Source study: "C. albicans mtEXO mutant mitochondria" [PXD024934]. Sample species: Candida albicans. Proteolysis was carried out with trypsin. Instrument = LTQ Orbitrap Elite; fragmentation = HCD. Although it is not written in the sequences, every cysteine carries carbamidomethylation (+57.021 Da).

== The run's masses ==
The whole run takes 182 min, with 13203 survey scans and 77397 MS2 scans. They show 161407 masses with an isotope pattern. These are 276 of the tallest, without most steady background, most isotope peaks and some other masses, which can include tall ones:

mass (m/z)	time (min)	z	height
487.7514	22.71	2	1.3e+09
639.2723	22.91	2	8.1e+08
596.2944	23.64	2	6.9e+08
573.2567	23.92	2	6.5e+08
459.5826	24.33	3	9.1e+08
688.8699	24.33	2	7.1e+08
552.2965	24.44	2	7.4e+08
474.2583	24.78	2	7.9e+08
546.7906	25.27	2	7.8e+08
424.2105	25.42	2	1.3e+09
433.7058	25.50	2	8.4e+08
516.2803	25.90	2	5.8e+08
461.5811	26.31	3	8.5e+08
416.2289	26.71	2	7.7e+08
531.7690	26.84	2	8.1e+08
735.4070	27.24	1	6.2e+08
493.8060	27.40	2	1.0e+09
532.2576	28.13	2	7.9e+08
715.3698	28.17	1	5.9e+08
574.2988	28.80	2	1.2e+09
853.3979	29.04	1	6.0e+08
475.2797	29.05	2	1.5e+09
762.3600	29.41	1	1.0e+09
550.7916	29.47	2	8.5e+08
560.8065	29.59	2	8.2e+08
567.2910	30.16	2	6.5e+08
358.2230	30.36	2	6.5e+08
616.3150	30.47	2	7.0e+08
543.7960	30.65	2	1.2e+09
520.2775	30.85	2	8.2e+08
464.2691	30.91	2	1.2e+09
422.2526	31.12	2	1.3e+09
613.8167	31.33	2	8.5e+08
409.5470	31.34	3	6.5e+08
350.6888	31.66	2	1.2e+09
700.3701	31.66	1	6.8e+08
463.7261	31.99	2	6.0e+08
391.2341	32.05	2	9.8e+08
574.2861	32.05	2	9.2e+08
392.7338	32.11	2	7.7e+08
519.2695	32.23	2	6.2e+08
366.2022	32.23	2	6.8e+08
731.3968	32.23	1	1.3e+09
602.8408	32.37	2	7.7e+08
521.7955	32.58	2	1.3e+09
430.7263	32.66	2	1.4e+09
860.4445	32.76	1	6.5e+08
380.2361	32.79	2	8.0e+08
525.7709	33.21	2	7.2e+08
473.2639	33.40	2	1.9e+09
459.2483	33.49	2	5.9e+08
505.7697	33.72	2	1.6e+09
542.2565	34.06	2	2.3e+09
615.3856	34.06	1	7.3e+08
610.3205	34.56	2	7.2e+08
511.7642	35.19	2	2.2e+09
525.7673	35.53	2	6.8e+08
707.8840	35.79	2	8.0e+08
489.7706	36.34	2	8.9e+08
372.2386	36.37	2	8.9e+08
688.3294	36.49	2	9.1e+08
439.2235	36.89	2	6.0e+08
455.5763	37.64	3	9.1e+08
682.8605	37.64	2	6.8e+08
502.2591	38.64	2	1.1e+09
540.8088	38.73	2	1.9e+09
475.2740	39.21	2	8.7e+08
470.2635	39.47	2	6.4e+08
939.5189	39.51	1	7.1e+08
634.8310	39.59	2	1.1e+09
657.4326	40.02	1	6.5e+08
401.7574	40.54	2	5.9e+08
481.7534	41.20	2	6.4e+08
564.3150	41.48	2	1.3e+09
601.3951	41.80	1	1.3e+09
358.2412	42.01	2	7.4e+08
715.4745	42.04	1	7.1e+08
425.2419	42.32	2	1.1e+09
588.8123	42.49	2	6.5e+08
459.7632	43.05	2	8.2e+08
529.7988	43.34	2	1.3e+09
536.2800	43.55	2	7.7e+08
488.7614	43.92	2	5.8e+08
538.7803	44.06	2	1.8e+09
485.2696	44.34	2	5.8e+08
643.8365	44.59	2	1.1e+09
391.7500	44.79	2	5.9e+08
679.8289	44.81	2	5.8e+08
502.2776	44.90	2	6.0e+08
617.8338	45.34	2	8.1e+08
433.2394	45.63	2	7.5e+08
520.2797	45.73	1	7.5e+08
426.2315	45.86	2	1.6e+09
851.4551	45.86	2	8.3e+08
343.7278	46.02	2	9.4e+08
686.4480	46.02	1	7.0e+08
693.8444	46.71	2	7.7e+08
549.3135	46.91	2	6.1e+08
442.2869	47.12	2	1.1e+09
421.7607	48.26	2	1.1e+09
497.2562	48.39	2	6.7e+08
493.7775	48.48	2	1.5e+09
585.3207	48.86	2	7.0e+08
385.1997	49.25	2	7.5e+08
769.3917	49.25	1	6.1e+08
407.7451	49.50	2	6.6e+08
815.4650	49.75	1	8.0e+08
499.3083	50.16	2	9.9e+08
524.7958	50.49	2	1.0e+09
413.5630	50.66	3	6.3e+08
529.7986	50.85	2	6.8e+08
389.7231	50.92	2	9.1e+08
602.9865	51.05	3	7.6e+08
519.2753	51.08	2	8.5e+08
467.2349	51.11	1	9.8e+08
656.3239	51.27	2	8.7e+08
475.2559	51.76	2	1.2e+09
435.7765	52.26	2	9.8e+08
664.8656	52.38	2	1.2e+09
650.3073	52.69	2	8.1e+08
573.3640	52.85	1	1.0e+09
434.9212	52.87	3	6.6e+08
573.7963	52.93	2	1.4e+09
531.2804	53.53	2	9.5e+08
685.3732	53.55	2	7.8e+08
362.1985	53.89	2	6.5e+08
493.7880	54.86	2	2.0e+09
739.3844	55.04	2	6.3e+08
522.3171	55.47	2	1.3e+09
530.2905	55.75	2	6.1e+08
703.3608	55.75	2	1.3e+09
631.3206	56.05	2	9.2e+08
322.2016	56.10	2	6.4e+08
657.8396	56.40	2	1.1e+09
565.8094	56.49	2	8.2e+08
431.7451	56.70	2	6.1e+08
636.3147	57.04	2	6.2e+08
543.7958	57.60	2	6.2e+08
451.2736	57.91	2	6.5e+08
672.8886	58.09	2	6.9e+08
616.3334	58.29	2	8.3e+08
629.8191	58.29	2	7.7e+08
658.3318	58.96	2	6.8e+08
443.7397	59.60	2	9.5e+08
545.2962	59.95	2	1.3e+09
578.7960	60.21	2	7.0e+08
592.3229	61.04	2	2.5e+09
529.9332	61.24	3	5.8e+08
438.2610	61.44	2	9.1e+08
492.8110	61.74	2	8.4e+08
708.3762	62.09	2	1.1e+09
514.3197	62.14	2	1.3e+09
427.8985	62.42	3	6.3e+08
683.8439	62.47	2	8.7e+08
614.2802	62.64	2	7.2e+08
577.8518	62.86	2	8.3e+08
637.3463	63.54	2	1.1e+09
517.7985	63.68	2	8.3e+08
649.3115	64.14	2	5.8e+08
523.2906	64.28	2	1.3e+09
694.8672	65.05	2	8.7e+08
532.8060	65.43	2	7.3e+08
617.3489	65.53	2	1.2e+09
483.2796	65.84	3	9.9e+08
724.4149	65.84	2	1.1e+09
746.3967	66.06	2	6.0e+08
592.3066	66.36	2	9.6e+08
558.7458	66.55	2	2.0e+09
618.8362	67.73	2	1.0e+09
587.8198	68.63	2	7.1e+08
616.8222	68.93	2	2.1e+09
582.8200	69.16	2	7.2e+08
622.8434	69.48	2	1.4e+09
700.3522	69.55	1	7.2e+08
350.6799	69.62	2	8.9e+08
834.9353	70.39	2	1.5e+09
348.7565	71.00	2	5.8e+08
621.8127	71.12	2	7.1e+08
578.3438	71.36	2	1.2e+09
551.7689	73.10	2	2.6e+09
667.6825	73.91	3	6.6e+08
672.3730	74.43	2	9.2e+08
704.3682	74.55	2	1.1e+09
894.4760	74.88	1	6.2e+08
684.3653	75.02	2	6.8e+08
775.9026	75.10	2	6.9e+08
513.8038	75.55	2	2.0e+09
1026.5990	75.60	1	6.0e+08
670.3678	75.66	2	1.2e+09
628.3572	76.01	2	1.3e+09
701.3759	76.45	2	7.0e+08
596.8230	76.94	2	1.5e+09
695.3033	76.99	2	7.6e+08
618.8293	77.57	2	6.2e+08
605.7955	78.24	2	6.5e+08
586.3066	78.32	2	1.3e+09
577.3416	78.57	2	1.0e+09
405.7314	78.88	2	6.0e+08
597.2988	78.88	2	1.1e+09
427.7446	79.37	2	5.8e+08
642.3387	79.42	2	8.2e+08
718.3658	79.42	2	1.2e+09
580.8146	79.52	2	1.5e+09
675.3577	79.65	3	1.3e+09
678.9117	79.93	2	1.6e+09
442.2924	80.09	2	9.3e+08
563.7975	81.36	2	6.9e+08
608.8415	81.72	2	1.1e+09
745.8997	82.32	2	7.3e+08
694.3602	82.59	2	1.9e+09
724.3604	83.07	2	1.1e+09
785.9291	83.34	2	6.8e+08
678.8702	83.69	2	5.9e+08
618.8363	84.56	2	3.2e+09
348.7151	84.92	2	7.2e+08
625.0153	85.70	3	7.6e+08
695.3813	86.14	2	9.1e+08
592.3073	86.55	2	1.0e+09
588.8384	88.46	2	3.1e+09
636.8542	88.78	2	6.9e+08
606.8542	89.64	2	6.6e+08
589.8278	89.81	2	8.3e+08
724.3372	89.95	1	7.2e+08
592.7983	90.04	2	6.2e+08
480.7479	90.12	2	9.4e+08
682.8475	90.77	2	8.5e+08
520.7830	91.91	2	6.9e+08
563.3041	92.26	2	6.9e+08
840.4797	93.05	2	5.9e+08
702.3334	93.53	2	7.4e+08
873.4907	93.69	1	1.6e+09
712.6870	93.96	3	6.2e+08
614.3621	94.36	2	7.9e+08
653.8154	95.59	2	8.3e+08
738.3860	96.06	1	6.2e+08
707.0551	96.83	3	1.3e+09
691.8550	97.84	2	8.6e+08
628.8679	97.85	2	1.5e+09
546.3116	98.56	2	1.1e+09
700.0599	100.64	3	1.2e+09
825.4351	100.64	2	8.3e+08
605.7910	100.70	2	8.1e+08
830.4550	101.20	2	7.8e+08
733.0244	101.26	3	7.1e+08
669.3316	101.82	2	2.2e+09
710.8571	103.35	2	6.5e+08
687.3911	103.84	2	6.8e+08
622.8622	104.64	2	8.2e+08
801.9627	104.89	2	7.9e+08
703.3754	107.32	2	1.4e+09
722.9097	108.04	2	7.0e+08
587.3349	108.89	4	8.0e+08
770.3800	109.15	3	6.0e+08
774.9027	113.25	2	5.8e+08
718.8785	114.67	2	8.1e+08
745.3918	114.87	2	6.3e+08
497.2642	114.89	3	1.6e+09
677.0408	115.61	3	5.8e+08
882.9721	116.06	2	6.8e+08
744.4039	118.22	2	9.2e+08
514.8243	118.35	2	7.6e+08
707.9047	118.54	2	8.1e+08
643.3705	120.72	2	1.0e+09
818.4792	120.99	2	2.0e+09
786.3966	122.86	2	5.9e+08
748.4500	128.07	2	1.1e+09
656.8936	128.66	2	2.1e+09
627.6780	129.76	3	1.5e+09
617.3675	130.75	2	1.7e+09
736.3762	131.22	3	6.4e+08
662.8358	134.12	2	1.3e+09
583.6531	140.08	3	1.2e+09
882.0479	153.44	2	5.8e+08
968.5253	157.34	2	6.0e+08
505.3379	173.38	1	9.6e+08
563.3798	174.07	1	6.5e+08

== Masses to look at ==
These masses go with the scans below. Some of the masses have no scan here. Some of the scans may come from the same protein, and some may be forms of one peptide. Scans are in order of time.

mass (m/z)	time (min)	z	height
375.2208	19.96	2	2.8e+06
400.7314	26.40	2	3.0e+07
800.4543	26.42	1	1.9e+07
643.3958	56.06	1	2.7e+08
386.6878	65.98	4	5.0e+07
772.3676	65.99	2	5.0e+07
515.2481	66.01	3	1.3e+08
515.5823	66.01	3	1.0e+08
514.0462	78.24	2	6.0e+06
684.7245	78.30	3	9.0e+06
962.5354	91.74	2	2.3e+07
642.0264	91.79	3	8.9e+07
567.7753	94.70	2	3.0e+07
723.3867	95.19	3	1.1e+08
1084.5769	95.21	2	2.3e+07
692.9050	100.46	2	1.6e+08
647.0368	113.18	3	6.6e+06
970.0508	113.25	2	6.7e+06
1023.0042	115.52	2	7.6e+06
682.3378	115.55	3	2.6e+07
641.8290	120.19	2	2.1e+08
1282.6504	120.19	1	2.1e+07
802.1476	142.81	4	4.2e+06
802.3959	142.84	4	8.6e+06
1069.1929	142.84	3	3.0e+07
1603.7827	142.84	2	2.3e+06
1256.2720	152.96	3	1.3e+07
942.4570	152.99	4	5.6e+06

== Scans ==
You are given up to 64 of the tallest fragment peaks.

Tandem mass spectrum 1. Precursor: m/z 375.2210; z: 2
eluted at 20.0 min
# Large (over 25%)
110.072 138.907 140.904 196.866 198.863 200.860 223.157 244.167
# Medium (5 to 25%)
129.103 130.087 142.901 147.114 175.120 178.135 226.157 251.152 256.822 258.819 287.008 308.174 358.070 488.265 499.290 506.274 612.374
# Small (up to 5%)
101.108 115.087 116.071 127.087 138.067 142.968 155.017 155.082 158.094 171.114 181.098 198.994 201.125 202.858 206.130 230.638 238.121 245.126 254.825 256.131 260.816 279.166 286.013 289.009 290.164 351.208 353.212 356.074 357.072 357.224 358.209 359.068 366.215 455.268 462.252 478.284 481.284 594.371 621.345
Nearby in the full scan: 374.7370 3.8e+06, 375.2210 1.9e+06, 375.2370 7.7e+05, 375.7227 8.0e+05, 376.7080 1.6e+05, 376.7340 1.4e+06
Fragment ions:
101.108  immonium K
110.072  immonium H
129.103  y1-H2O
130.087  y1-NH3
147.114  y1
223.157  a2
226.157  y2-H2O
238.121  internal GPT-H2O
244.167  y2
251.152  b2
256.131  internal GPT
290.164  b3-H2O
308.174  b3
366.215  precursor-H2O²⁺
481.284  y5-H2O
488.265  b5-H2O
499.290  y5
506.274  b5
612.374  y6
Interpretation: HIGPTPK
Posterior probability: 99%

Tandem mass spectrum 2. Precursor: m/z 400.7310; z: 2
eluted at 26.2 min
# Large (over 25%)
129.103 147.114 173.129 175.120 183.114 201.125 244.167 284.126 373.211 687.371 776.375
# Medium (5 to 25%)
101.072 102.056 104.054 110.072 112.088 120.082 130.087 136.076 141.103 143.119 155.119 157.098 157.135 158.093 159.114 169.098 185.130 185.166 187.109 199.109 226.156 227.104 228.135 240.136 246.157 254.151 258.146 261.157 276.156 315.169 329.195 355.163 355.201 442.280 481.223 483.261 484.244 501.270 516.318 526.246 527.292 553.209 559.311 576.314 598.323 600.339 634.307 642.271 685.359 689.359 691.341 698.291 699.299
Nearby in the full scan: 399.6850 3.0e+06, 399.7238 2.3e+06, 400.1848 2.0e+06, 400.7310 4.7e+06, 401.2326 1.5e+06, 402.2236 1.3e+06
Fragment ions:
101.072  immonium Q
102.056  immonium E
129.103  y1-H2O
130.087  y1-NH3
147.114  y1
173.129  a2
183.114  b2-H2O
201.125  b2
258.146  y2-H2O
276.156  y2
315.169  internal SVQ
355.163  internal QPE
355.201  y3-H2O
373.211  y3
483.261  y4-H2O
484.244  y4-NH3
501.270  y4
600.339  y5
687.371  y6
Interpretation: LSVQPEK
Posterior probability: 99%

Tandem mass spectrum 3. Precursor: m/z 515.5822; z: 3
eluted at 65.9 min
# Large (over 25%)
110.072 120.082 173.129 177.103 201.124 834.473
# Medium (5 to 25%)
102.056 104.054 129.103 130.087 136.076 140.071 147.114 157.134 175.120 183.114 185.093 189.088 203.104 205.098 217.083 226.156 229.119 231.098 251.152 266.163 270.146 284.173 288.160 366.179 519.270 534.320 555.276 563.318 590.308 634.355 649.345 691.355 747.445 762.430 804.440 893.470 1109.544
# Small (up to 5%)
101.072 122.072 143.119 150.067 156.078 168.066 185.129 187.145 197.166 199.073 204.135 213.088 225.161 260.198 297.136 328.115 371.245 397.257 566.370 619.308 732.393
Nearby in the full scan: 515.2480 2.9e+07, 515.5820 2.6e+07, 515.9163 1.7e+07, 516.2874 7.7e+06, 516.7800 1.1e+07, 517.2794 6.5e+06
Fragment ions:
102.056  immonium E
104.054  immonium M
110.072  immonium H
120.082  immonium F
129.103  y1-H2O
130.087  y1-NH3
147.114  y1
177.103  a2
189.088  internal ES-CO
199.073  internal ES-H2O
201.124  internal LD-CO
203.104  internal TE-CO
205.098  b2
213.088  internal TE-H2O
217.083  internal ES
229.119  internal LD
231.098  internal TE
251.152  internal HL
266.163  y2-H2O
284.173  y2
366.179  internal LDH
397.257  y3
534.320  y4
555.276  y9²⁺
649.345  y5
762.430  y6
893.470  y7
1109.544  y9
Interpretation: GFTESEMLDHLHK with an M+1 precursor
Posterior probability: 99%

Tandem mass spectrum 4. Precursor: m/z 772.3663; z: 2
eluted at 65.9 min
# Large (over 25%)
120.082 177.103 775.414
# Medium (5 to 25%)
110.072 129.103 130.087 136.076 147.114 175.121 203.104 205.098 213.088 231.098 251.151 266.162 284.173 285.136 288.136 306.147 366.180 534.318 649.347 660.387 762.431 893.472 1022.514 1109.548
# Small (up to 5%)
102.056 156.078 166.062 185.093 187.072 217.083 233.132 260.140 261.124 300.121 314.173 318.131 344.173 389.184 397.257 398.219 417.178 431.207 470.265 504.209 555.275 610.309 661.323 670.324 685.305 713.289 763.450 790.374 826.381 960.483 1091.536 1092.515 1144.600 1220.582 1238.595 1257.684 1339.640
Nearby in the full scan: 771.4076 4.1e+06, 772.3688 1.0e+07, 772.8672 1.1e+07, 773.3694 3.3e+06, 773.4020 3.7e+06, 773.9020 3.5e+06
Fragment ions:
102.056  immonium E
110.072  immonium H
120.082  immonium F
129.103  y1-H2O
130.087  y1-NH3
147.114  y1
177.103  a2
203.104  internal TE-CO
205.098  b2
213.088  internal TE-H2O
217.083  internal ES
231.098  internal TE
251.151  internal HL
266.162  y2-H2O
284.173  y2
288.136  b3-H2O
300.121  internal TES-H2O
306.147  b3
318.131  internal TES
366.180  internal LDH
397.257  y3
417.178  b4-H2O
504.209  b5-H2O
534.318  y4
555.275  y9²⁺
649.347  y5
661.323  y11-H2O²⁺
670.324  y11²⁺
762.431  y6
893.472  y7
1022.514  y8
1091.536  y9-H2O
1092.515  y9-NH3
1109.548  y9
1220.582  y10-H2O
1238.595  y10
1339.640  y11
Interpretation: GFTESEMLDHLHK
Posterior probability: 99%

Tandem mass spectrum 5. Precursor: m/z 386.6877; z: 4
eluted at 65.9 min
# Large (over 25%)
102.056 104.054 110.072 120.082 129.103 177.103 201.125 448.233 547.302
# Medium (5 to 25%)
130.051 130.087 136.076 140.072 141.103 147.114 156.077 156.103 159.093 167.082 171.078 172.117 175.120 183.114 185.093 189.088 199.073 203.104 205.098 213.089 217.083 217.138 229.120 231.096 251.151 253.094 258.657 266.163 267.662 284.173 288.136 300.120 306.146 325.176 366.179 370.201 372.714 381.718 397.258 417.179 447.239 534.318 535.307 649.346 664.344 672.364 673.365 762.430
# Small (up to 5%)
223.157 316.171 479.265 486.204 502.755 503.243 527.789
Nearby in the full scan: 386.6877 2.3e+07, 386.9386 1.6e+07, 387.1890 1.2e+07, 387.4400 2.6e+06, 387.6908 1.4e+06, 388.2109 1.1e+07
The same neutral mass as scan 4, at another charge and at about the same time. Recurring here: that scan's b2, b3, y1, y2, y3, y4, y5 and y6.
Fragment ions:
102.056  immonium E
104.054  immonium M
110.072  immonium H
120.082  immonium F
129.103  y1-H2O
130.087  y1-NH3
147.114  y1
177.103  a2
189.088  internal ES-CO
199.073  internal ES-H2O
201.125  internal LD-CO
205.098  b2
217.083  internal ES
223.157  internal HL-CO
229.120  internal LD
251.151  internal HL
253.094  internal DH
266.163  y2-H2O
267.662  y4²⁺
284.173  y2
288.136  b3-H2O
306.146  b3
316.171  y5-H2O²⁺
325.176  y5²⁺
366.179  internal LDH
372.714  y6-H2O²⁺
381.718  y6²⁺
397.258  y3
417.179  b4-H2O
447.239  y7²⁺
479.265  internal LDHL
502.755  y8-H2O²⁺
503.243  y8-NH3²⁺
534.318  y4
649.346  y5
762.430  y6
Interpretation: GFTESEMLDHLHK
Posterior probability: 99%

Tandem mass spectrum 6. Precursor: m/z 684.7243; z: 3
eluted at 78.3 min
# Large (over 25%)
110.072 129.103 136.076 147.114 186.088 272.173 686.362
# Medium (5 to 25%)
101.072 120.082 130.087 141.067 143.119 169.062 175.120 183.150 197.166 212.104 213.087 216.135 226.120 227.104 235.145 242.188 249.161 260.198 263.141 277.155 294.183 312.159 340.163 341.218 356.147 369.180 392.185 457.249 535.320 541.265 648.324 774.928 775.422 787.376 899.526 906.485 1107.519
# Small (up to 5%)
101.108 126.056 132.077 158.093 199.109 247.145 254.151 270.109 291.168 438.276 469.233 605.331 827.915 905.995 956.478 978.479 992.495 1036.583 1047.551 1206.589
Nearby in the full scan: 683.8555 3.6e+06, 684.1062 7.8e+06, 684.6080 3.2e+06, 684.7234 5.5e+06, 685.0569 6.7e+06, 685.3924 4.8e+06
Fragment ions:
101.072  immonium Q
101.108  a1
110.072  immonium H
129.103  y1-H2O
130.087  y1-NH3
136.076  immonium Y
147.114  y1
242.188  b2
260.198  y2
541.265  internal PQTVD
774.928  y14²⁺
899.526  y8
905.995  y16²⁺
1036.583  y9
Interpretation: KIYVVDANLHPQTVDVIK
Posterior probability: 90%
Likely also present: ANLPNQPDVKPLTHVENMQTTIDR, 4+, precursor 683.60. Ions: y1 175.120, b2 186.088, y5 605.331, y8 978.479, y9 1107.519, y10 1206.589

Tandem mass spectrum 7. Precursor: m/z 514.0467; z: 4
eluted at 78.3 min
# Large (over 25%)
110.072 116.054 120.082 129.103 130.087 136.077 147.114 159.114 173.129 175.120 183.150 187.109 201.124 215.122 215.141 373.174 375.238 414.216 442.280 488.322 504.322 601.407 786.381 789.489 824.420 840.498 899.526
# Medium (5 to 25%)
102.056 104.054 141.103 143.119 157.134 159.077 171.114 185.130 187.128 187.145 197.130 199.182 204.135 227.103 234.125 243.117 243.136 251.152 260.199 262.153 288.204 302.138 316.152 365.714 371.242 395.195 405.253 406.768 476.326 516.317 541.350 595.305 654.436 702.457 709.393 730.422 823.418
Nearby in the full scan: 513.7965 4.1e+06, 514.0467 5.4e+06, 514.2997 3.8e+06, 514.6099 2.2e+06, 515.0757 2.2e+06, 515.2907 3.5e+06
Fragment ions:
110.072  immonium H
129.103  y1-H2O
130.087  y1-NH3
136.077  immonium Y
147.114  y1
260.199  y2
405.253  b3
476.326  a4
504.322  b4
899.526  y8
Interpretation: KIYVVDANLHPQTVDVIK with an M+1 precursor
Posterior probability: 80%

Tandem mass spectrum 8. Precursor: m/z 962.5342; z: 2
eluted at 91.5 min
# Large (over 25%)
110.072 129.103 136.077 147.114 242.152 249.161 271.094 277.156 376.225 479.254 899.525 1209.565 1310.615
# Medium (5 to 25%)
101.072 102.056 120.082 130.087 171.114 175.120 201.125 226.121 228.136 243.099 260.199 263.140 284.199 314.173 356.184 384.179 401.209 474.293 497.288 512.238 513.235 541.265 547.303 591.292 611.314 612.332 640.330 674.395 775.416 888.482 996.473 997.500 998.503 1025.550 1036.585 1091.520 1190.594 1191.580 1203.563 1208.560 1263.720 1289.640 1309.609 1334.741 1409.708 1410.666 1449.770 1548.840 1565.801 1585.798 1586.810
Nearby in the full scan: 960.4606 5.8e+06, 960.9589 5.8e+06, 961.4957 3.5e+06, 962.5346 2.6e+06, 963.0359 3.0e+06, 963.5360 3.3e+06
Against scan 6, the neutral mass is about 128.10 Da lighter. The peaks in common include that scan's y1, y2, y8 and y9.
Fragment ions:
101.072  immonium Q
110.072  immonium H
129.103  y1-H2O
130.087  y1-NH3
136.077  immonium Y
147.114  y1
201.125  internal TV
226.121  internal PQ
228.136  internal NL
249.161  a2
260.199  y2
263.140  internal YV
277.156  b2
314.173  internal VVD
376.225  b3
474.293  y4
541.265  internal PQTVD
640.330  internal PQTVDV
775.416  b7
888.482  b8
899.525  y8
1025.550  b9
1036.585  y9
1263.720  y11
1334.741  y12
1449.770  y13
1548.840  y14
1565.801  b14
Interpretation: IYVVDANLHPQTVDVIK
Posterior probability: 99%

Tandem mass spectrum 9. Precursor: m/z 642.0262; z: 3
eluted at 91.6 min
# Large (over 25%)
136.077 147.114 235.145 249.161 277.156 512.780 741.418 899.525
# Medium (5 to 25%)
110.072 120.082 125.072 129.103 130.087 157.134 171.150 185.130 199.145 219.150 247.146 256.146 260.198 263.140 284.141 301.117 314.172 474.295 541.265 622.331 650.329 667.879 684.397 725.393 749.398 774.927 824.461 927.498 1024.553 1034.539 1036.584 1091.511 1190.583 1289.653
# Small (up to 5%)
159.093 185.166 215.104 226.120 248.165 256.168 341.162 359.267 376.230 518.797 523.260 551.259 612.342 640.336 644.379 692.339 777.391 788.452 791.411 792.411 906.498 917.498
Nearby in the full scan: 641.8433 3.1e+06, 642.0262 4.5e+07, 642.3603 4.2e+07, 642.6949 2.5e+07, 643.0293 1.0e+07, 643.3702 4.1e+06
Same neutral mass as scan 8, at another charge and at about the same time. The peaks in common include scan 8's b2, y1, y2, y4, y8 and y9.
Fragment ions:
110.072  immonium H
129.103  y1-H2O
130.087  y1-NH3
136.077  immonium Y
147.114  y1
171.150  internal VV-CO
199.145  internal VV
215.104  internal VD
226.120  internal PQ
235.145  internal YV-CO
249.161  a2
260.198  y2
263.140  internal YV
277.156  b2
301.117  internal DAN
314.172  internal VVD
359.267  y3
474.295  y4
518.797  y9²⁺
541.265  internal PQTVD
640.336  internal PQTVDV
667.879  y12²⁺
725.393  y13²⁺
774.927  y14²⁺
824.461  y15²⁺
899.525  y8
1036.584  y9
Interpretation: IYVVDANLHPQTVDVIK
Posterior probability: 99%

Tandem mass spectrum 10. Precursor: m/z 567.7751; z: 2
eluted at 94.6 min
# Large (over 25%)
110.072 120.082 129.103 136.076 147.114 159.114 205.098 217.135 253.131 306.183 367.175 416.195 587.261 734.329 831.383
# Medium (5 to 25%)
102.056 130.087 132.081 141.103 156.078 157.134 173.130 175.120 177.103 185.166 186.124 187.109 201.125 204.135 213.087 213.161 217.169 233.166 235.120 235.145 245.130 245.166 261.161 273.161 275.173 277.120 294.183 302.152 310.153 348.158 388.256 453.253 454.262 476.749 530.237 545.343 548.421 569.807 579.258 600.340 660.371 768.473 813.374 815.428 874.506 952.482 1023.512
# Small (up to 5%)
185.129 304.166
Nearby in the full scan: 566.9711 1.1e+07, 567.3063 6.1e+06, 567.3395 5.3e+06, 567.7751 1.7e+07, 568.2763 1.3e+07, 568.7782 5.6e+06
Fragment ions:
110.072  immonium H
120.082  immonium F
136.076  immonium Y
156.078  y1
177.103  a2
205.098  b2
217.135  internal PF-CO
235.120  y2-H2O
245.130  internal PF
253.131  y2
302.152  internal PFG
304.166  b3
310.153  y3
367.175  y4
416.195  y8²⁺
530.237  y5
579.258  internal PFGYGG
587.261  y6
734.329  y7
831.383  y8
Interpretation: FGVPFGYGGPH
Posterior probability: 99%

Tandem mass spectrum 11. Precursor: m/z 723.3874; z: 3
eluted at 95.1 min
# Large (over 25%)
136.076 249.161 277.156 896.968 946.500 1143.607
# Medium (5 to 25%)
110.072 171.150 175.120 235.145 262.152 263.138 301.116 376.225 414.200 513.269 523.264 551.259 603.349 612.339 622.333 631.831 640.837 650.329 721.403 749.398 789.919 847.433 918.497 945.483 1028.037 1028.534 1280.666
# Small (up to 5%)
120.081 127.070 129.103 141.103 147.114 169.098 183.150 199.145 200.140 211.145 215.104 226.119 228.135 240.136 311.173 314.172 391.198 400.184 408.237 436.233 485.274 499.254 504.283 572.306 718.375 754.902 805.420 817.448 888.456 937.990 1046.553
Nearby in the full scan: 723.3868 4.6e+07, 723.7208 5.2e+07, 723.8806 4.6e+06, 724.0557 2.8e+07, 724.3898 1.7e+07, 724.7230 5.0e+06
Fragment ions:
110.072  immonium H
136.076  immonium Y
171.150  internal VV-CO
175.120  y1
199.145  internal VV
200.140  internal NL-CO
215.104  internal VD
226.119  internal PQ
228.135  internal NL
249.161  a2
262.152  y2
277.156  b2
301.116  internal DAN
314.172  internal VVD
376.225  b3
391.198  y3
400.184  internal VDAN
414.200  internal DANL
436.233  internal ANLH
504.283  y4
572.306  y10²⁺
603.349  y5
631.831  y11-H2O²⁺
640.837  y11²⁺
718.375  y6
789.919  y14²⁺
817.448  y7
847.433  y15²⁺
888.456  y16-NH3²⁺
896.968  y16²⁺
918.497  y8
937.990  y17-NH3²⁺
945.483  b17-NH3²⁺
946.500  y17²⁺
1028.037  y18²⁺
1028.534  y9-H2O
1046.553  y9
1143.607  y10
1280.666  y11
Interpretation: IYVVDANLHPQTVDVIESR
Posterior probability: 99%

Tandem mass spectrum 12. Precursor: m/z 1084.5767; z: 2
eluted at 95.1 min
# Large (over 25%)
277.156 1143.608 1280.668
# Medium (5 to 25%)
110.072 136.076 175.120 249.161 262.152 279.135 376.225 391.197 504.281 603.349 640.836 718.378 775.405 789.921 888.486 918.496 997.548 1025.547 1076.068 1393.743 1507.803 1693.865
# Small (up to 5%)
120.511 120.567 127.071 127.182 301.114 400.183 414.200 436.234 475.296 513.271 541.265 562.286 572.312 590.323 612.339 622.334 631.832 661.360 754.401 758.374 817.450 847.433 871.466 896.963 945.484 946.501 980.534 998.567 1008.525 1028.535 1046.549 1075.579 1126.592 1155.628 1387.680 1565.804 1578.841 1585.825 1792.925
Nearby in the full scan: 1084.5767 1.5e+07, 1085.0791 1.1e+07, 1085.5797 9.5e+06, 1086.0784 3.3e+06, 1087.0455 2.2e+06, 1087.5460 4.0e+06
Same neutral mass as scan 11, at another charge and at about the same time. Recurring here: that scan's y10, y10²⁺, y11, y11²⁺, y14²⁺, y15²⁺, y16²⁺ and y17²⁺.
Fragment ions:
110.072  immonium H
136.076  immonium Y
175.120  y1
249.161  a2
262.152  y2
277.156  b2
301.114  internal DAN
376.225  b3
391.197  y3
400.183  internal VDAN
414.200  internal DANL
436.234  internal ANLH
475.296  b4
504.281  y4
513.271  b9²⁺
541.265  internal PQTVD
572.312  y10²⁺
590.323  b5
603.349  y5
631.832  y11-H2O²⁺
640.836  y11²⁺
661.360  b6
718.378  y6
754.401  y13²⁺
758.374  b7-NH3
775.405  b7
789.921  y14²⁺
817.450  y7
847.433  y15²⁺
871.466  b8-NH3
888.486  b8
896.963  y16²⁺
918.496  y8
945.484  b17-NH3²⁺
946.501  y17²⁺
997.548  a9
1008.525  b9-NH3
1025.547  b9
1028.535  y9-H2O
1046.549  y9
1075.579  precursor-H2O²⁺
1076.068  precursor-NH3²⁺
1126.592  y10-NH3
1143.608  y10
1280.668  y11
1393.743  y12
1507.803  y13
1565.804  b14
1578.841  y14
1693.865  y15
1792.925  y16
Interpretation: IYVVDANLHPQTVDVIESR
Posterior probability: 99%

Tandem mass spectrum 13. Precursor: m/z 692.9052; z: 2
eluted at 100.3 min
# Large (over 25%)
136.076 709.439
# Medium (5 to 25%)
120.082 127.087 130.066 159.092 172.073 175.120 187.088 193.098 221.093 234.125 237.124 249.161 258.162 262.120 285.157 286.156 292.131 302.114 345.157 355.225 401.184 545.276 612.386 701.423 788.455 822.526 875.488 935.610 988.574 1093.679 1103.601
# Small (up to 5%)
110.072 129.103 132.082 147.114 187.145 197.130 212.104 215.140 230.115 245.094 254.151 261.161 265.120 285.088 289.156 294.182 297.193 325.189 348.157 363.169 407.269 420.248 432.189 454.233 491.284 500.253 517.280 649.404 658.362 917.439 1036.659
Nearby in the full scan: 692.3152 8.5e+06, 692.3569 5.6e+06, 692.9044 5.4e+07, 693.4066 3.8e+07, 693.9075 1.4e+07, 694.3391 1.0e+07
Fragment ions:
136.076  immonium Y
175.120  y1
187.145  internal TL-CO
193.098  a2
197.130  internal PV
212.104  internal AGT-H2O
215.140  internal TL
221.093  b2
230.115  internal AGT
286.156  y2-NH3
292.131  b3
294.182  internal PPV
355.225  y6²⁺
407.269  internal LPPV
432.189  b5-H2O
545.276  b6-H2O
612.386  y5
658.362  b7-H2O
709.439  y6
822.526  y7
935.610  y8
1036.659  y9
1093.679  y10
Interpretation: GYAGTLLPPVIQR
Posterior probability: 99%

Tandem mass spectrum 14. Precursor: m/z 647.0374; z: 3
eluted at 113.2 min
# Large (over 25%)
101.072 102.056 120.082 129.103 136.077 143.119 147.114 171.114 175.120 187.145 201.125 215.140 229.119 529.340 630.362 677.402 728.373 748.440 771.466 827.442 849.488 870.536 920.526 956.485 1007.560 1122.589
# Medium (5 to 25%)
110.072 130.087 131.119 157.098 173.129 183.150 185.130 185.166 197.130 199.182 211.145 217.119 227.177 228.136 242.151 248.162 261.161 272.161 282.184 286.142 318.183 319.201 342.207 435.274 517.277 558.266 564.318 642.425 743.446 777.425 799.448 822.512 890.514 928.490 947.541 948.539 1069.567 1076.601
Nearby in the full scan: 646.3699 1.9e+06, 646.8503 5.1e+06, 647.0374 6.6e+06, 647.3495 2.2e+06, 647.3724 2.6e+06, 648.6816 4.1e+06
Fragment ions:
102.056  immonium E
129.103  y1-H2O
130.087  y1-NH3
147.114  y1
248.162  y2
282.184  internal PLA
286.142  internal GVE
319.201  y3
342.207  internal VEI
529.340  y5
558.266  b5
642.425  y6
728.373  b7
748.440  y14²⁺
771.466  y7
799.448  a8
827.442  b8
870.536  y8
928.490  a9
956.485  b9
1069.567  b10
Interpretation: SRAENIGVEIVEIPLATK
Posterior probability: 99%

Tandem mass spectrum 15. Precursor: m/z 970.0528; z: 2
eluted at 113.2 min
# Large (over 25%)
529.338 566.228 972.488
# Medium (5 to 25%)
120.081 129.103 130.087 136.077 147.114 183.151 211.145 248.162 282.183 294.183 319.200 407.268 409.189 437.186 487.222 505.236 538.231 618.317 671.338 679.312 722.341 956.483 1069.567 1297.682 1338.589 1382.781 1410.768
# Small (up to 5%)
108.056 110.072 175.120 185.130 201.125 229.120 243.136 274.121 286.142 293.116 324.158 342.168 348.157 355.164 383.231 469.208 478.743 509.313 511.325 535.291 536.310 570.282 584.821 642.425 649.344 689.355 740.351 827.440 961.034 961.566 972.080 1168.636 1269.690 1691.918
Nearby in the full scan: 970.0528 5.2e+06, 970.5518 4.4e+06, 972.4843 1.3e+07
The same neutral mass as scan 14, at another charge and at about the same time. The peaks in common include that scan's b8, b9, b10, y1, y2, y3, y5 and y6.
Fragment ions:
129.103  y1-H2O
130.087  y1-NH3
147.114  y1
248.162  y2
282.183  internal PLA
286.142  internal GVE
319.200  y3
383.231  internal PLAT
478.743  b9²⁺
511.325  y5-H2O
529.338  y5
535.291  b10²⁺
584.821  b11²⁺
642.425  y6
649.344  b12²⁺
827.440  b8
956.483  b9
961.034  precursor-H2O²⁺
1069.567  b10
1168.636  b11
1269.690  a12
1297.682  b12
1410.768  b13
Interpretation: SRAENIGVEIVEIPLATK
Posterior probability: 99%

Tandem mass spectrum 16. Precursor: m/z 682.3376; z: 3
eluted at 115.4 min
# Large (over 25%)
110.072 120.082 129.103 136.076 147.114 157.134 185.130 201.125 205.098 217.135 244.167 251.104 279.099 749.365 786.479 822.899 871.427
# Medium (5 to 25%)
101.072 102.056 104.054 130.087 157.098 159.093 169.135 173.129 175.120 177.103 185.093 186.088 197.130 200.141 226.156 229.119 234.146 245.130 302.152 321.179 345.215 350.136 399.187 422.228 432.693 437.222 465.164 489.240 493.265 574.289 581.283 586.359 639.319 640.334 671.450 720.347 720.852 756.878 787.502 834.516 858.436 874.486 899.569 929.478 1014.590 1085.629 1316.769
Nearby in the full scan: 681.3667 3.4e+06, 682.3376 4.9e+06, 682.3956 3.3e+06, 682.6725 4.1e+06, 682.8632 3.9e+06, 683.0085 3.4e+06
Fragment ions:
110.072  immonium H
120.082  immonium F
129.103  y1-H2O
130.087  y1-NH3
136.076  immonium Y
147.114  y1
177.103  a2
205.098  b2
234.146  y2
302.152  internal PFG
321.179  y3
422.228  y4
437.222  internal AAFF
493.265  y5
581.283  y17³⁺
639.319  y13²⁺
640.334  y6
720.852  y14²⁺
749.365  y15²⁺
822.899  y16²⁺
858.436  y8
871.427  y17²⁺
929.478  y9
Interpretation: FGVPFGYGGPHAAFFATSSK
Posterior probability: 99%
Likely also present: DYADISIAVATPK, 2+, precursor 682.36. Ions: y2 244.167, b2 279.099, y3 345.215, b3 350.136, b4 465.164, y6 586.359, y8 786.479, y10 1014.590, y11 1085.629

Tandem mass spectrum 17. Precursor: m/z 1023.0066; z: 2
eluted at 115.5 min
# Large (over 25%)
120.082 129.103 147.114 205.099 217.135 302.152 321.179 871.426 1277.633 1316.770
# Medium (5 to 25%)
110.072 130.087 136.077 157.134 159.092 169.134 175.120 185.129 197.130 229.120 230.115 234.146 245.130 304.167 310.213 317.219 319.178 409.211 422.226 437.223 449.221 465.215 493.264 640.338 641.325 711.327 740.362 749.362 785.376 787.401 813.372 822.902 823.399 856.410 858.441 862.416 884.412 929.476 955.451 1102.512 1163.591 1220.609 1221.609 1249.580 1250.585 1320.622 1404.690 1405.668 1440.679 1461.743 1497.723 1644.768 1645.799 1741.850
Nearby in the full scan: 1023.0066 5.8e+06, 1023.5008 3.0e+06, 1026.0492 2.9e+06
The same neutral mass as scan 16, at another charge and at about the same time. Recurring here: that scan's y4, y5, y6, y8, y9, y15²⁺, y16²⁺ and y17²⁺.
Fragment ions:
110.072  immonium H
120.082  immonium F
129.103  y1-H2O
130.087  y1-NH3
136.077  immonium Y
147.114  y1
169.134  internal VP-CO
197.130  internal VP
205.099  b2
217.135  internal PF-CO
234.146  y2
245.130  internal PF
302.152  internal PFG
304.167  b3
321.179  y3
422.226  y4
437.223  internal AAFF
465.215  internal PFGY
493.264  y5
640.338  y6
740.362  y15-H2O²⁺
749.362  y15²⁺
787.401  y7
822.902  y16²⁺
823.399  y16²⁺ iso1
858.441  y8
862.416  y17-H2O²⁺
871.426  y17²⁺
929.476  y9
1163.591  y11
1220.609  y12
1221.609  y12 iso1
1277.633  y13
1405.668  b14
1497.723  y15
1741.850  y17
Interpretation: FGVPFGYGGPHAAFFATSSK
Posterior probability: 99%

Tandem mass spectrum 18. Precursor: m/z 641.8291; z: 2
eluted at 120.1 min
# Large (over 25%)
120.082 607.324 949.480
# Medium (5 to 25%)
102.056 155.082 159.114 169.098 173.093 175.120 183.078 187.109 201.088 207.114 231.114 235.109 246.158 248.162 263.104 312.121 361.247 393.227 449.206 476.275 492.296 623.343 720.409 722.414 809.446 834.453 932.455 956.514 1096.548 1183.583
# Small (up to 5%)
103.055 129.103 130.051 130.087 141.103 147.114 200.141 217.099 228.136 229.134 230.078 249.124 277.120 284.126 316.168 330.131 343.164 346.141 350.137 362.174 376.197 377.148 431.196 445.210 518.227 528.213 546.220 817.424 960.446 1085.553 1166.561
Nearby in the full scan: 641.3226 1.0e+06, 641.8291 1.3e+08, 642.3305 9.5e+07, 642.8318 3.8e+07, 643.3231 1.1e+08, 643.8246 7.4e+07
Fragment ions:
120.082  immonium F
159.114  a2
169.098  b2-H2O
175.120  y1
187.109  b2
200.141  internal NL-CO
207.114  internal SF-CO
217.099  internal SF-H2O
228.136  internal NL
229.134  y2-NH3
230.078  internal DN
235.109  internal SF
246.158  y2
263.104  internal FD
316.168  b3-H2O
343.164  internal DNL
350.137  internal SFD
362.174  internal DVF
376.197  y3-NH3
377.148  internal FDN
393.227  y3
431.196  b4-H2O
449.206  b4
492.296  y4
546.220  b5-NH3
607.324  y5
720.409  y6
817.424  y7-NH3
834.453  y7
932.455  y8-NH3
949.480  y8
1096.548  y9
1166.561  y10-NH3
1183.583  y10
Interpretation: VSFDNLDVFAR
Posterior probability: 99%

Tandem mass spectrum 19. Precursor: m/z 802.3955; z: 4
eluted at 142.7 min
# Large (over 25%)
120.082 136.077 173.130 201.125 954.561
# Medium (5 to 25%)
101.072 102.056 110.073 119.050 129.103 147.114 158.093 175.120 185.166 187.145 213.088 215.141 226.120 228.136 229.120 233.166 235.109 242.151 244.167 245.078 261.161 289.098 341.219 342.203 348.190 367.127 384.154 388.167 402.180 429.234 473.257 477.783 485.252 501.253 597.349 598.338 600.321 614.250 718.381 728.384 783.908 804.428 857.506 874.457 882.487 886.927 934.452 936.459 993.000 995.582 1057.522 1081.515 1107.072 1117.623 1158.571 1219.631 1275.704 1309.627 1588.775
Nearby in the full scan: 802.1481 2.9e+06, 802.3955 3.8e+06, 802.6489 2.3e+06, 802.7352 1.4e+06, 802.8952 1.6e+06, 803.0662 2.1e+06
Fragment ions:
101.072  immonium Q
102.056  immonium E
110.073  immonium H
120.082  immonium F
129.103  y1-H2O
136.077  immonium Y
147.114  y1
242.151  internal GAL
261.161  y2
289.098  internal CGA
341.219  internal LVQ
348.190  y3
388.167  b4
473.257  a5
485.252  y4
501.253  b5
598.338  y5
600.321  b6
728.384  b7
882.487  y8
993.000  y18-H2O²⁺
995.582  y9
1158.571  y21²⁺
Interpretation: VCGALVQYPDTN[Deamidated]GEITDFTEIGNILHSNK
Posterior probability: 65%
Could also be: VCGALVQYPDTNGEITDFTEIGNILHSNK with an M+1 precursor 25%

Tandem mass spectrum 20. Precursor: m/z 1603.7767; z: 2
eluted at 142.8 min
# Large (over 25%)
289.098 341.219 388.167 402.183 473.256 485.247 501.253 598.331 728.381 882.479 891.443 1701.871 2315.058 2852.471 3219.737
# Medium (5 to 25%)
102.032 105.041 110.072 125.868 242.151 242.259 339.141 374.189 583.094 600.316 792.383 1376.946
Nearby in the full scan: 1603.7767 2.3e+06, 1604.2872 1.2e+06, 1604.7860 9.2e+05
Fragment ions:
110.072  immonium H
242.151  internal GAL
289.098  internal CGA
339.141  internal HSN
341.219  internal LVQ
388.167  b4
402.183  internal CGAL
473.256  a5
485.247  y4
501.253  b5
598.331  y5
600.316  b6
728.381  b7
882.479  y8
891.443  b8
1701.871  y15
Interpretation: VCGALVQYPDTN[Deamidated]GEITDFTEIGNILHSNK
Posterior probability: 85%

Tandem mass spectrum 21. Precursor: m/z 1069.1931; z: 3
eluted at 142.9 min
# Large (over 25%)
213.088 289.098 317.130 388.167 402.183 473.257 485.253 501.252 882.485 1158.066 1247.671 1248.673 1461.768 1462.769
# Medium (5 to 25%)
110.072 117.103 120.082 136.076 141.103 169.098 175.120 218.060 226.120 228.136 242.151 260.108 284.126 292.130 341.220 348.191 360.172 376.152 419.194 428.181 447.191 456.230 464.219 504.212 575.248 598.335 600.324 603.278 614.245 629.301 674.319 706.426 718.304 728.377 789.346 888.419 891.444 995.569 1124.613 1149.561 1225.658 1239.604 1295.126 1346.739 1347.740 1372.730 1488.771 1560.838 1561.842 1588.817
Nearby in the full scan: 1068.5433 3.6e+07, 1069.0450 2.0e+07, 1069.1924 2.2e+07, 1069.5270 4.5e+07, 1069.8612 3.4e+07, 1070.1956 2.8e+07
Against scan 20, this peptide measures about 0.98 Da lighter. The peaks in common include scan 20's b4, b5, b6, b7, b8, y4, y5 and y8.
Fragment ions:
110.072  immonium H
120.082  immonium F
136.076  immonium Y
242.151  internal GAL
260.108  b2
289.098  internal CGA
317.130  b3
341.220  internal LVQ
348.191  y3
360.172  a4
376.152  internal YPD
388.167  b4
402.183  internal CGAL
428.181  internal PDTN
473.257  a5
485.253  y4
501.252  b5
504.212  internal QYPD
598.335  y5
600.324  b6
614.245  internal PDTNGE
728.377  b7
882.485  y8
891.444  b8
995.569  y9
1124.613  y10
1149.561  y21-NH3²⁺
1158.066  y21²⁺
1225.658  y11
1239.604  y22²⁺
1295.126  y23-NH3²⁺
1372.730  y12
1588.817  y14
Interpretation: VCGALVQYPDTNGEITDFTEIGNILHSNK
Posterior probability: 99%
Likely also present: APDYQVDVPISEDLAALYR, 2+, precursor 1068.04. Ions: b2 169.098, y1 175.120, b3 284.126, b4 447.191, b5 575.248, b6 674.319, y6 706.426, b7 789.346, b8 888.419, y11 1247.671, y12 1346.739, y13 1461.768, y14 1560.838

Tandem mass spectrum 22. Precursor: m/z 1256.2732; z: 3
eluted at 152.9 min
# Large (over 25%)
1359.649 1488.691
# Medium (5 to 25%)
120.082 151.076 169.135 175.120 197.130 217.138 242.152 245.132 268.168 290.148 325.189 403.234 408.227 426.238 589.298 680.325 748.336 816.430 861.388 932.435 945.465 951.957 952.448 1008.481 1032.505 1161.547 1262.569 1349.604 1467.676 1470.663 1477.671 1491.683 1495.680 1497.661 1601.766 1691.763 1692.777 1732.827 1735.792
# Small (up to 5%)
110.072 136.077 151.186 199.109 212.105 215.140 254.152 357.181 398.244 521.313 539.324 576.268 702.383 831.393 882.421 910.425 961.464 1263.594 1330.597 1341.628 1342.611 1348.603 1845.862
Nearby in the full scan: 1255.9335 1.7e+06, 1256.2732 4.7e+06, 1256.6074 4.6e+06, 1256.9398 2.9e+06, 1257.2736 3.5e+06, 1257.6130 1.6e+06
Fragment ions:
110.072  immonium H
120.082  immonium F
136.077  immonium Y
169.135  internal PV-CO
175.120  y1
197.130  internal PV
199.109  internal PT
215.140  internal TL
242.152  b2
245.132  internal FP
268.168  internal PVA
290.148  y2
325.189  internal PVAG
357.181  b3
403.234  y3
426.238  internal PVAGT
539.324  internal PVAGTL
589.298  y5
680.325  y12²⁺
702.383  y6
748.336  b13²⁺
816.430  y7
861.388  b7
910.425  b17²⁺
932.435  b8
945.465  y8
951.957  b18-H2O²⁺
952.448  b18-NH3²⁺
1008.481  b19-H2O²⁺
1032.505  y9
1161.547  y10
1262.569  y11
1330.597  b12-H2O
1341.628  y12-H2O
1342.611  y12-NH3
1348.603  b12
1349.604  b12 iso1
1359.649  y12
1467.676  a13
1470.663  y13-H2O
1477.671  b13-H2O
1488.691  y13
1495.680  b13
1601.766  y14
1691.763  b15
1692.777  b15 iso1
1732.827  y15
1845.862  y16
Interpretation: LQDYGFHAPTMSFPVAGTLMIEPTESENLGELDR with an M+1 precursor
Posterior probability: 99%

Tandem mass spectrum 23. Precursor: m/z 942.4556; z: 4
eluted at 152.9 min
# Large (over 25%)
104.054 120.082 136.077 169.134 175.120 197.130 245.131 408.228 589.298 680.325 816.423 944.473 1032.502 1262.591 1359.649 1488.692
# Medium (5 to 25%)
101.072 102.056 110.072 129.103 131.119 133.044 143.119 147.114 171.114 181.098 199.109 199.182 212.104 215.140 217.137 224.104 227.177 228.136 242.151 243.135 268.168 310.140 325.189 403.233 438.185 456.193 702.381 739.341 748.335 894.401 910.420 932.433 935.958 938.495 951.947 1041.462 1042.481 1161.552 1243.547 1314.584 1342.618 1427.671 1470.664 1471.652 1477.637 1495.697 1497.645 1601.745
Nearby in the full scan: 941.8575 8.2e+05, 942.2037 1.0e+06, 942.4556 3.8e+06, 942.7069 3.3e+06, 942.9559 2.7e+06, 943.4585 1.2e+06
Fragment ions:
101.072  immonium Q
102.056  immonium E
104.054  immonium M
110.072  immonium H
120.082  immonium F
136.077  immonium Y
143.119  internal VA-CO
169.134  internal PV-CO
171.114  internal VA
175.120  y1
181.098  internal PT-H2O
197.130  internal PV
199.109  internal PT
215.140  internal TL
228.136  internal NL
242.151  b2
243.135  internal IE
245.131  internal FP
268.168  internal PVA
325.189  internal PVAG
403.233  y3
589.298  y5
680.325  y12²⁺
702.381  y6
739.341  b13-H2O²⁺
748.335  b13²⁺
816.423  y7
910.420  b17²⁺
932.433  b8
951.947  b18-H2O²⁺
1032.502  y9
1161.552  y10
1243.547  b11-H2O
1262.591  y11
1342.618  y12-NH3
1359.649  y12
1470.664  y13-H2O
1471.652  y13-NH3
1488.692  y13
1495.697  b13
Interpretation: LQDYGFHAPTMSFPVAGTLMIEPTESENLGELDR with an M+1 precursor
Posterior probability: 90%

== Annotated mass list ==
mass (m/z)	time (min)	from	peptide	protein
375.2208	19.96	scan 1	HIGPTPK	GCV2
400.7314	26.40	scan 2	LSVQPEK	GCV2
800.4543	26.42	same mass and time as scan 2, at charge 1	LSVQPEK	GCV2
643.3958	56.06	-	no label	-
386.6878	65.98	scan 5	GFTESEMLDHLHK	GCV2
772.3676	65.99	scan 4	GFTESEMLDHLHK	GCV2
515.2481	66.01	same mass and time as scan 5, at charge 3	GFTESEMLDHLHK	GCV2
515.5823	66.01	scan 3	GFTESEMLDHLHK with an M+1 precursor	GCV2
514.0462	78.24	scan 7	KIYVVDANLHPQTVDVIK with an M+1 precursor (uncertain)	GCV2, if the peptide is right
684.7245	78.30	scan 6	KIYVVDANLHPQTVDVIK	GCV2
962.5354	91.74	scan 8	IYVVDANLHPQTVDVIK	GCV2
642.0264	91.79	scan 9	IYVVDANLHPQTVDVIK	GCV2
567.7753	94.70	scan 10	FGVPFGYGGPH	GCV2
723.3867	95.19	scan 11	IYVVDANLHPQTVDVIESR	a variant or close relative of GCV2
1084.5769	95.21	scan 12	IYVVDANLHPQTVDVIESR	a variant or close relative of GCV2
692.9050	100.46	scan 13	GYAGTLLPPVIQR	GCV2
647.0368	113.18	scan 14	SRAENIGVEIVEIPLATK	GCV2
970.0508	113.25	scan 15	SRAENIGVEIVEIPLATK	GCV2
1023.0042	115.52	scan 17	FGVPFGYGGPHAAFFATSSK	GCV2
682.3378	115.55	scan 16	FGVPFGYGGPHAAFFATSSK	GCV2
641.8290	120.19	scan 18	VSFDNLDVFAR	GCV2
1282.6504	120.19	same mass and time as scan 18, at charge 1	VSFDNLDVFAR	GCV2
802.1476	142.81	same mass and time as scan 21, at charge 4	VCGALVQYPDTNGEITDFTEIGNILHSNK	GCV2
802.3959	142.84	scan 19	VCGALVQYPDTN[Deamidated]GEITDFTEIGNILHSNK (uncertain)	GCV2
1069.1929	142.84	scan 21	VCGALVQYPDTNGEITDFTEIGNILHSNK	GCV2
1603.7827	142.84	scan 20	VCGALVQYPDTN[Deamidated]GEITDFTEIGNILHSNK	GCV2
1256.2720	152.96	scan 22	LQDYGFHAPTMSFPVAGTLMIEPTESENLGELDR with an M+1 precursor	a variant or close relative of GCV2
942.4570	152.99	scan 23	LQDYGFHAPTMSFPVAGTLMIEPTESENLGELDR with an M+1 precursor	a variant or close relative of GCV2

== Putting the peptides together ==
- Scans 1, 2, 3, 4, 5, 6, 8, 9, 10, 11, 12, 13, 14, 15, 16, 17, 18, 19, 20, 21, 22 and 23: 13 peptides of Glycine cleavage system P protein (GCV2, A0A1D8PE97) or of its close relatives. Scan 7 may belong here too.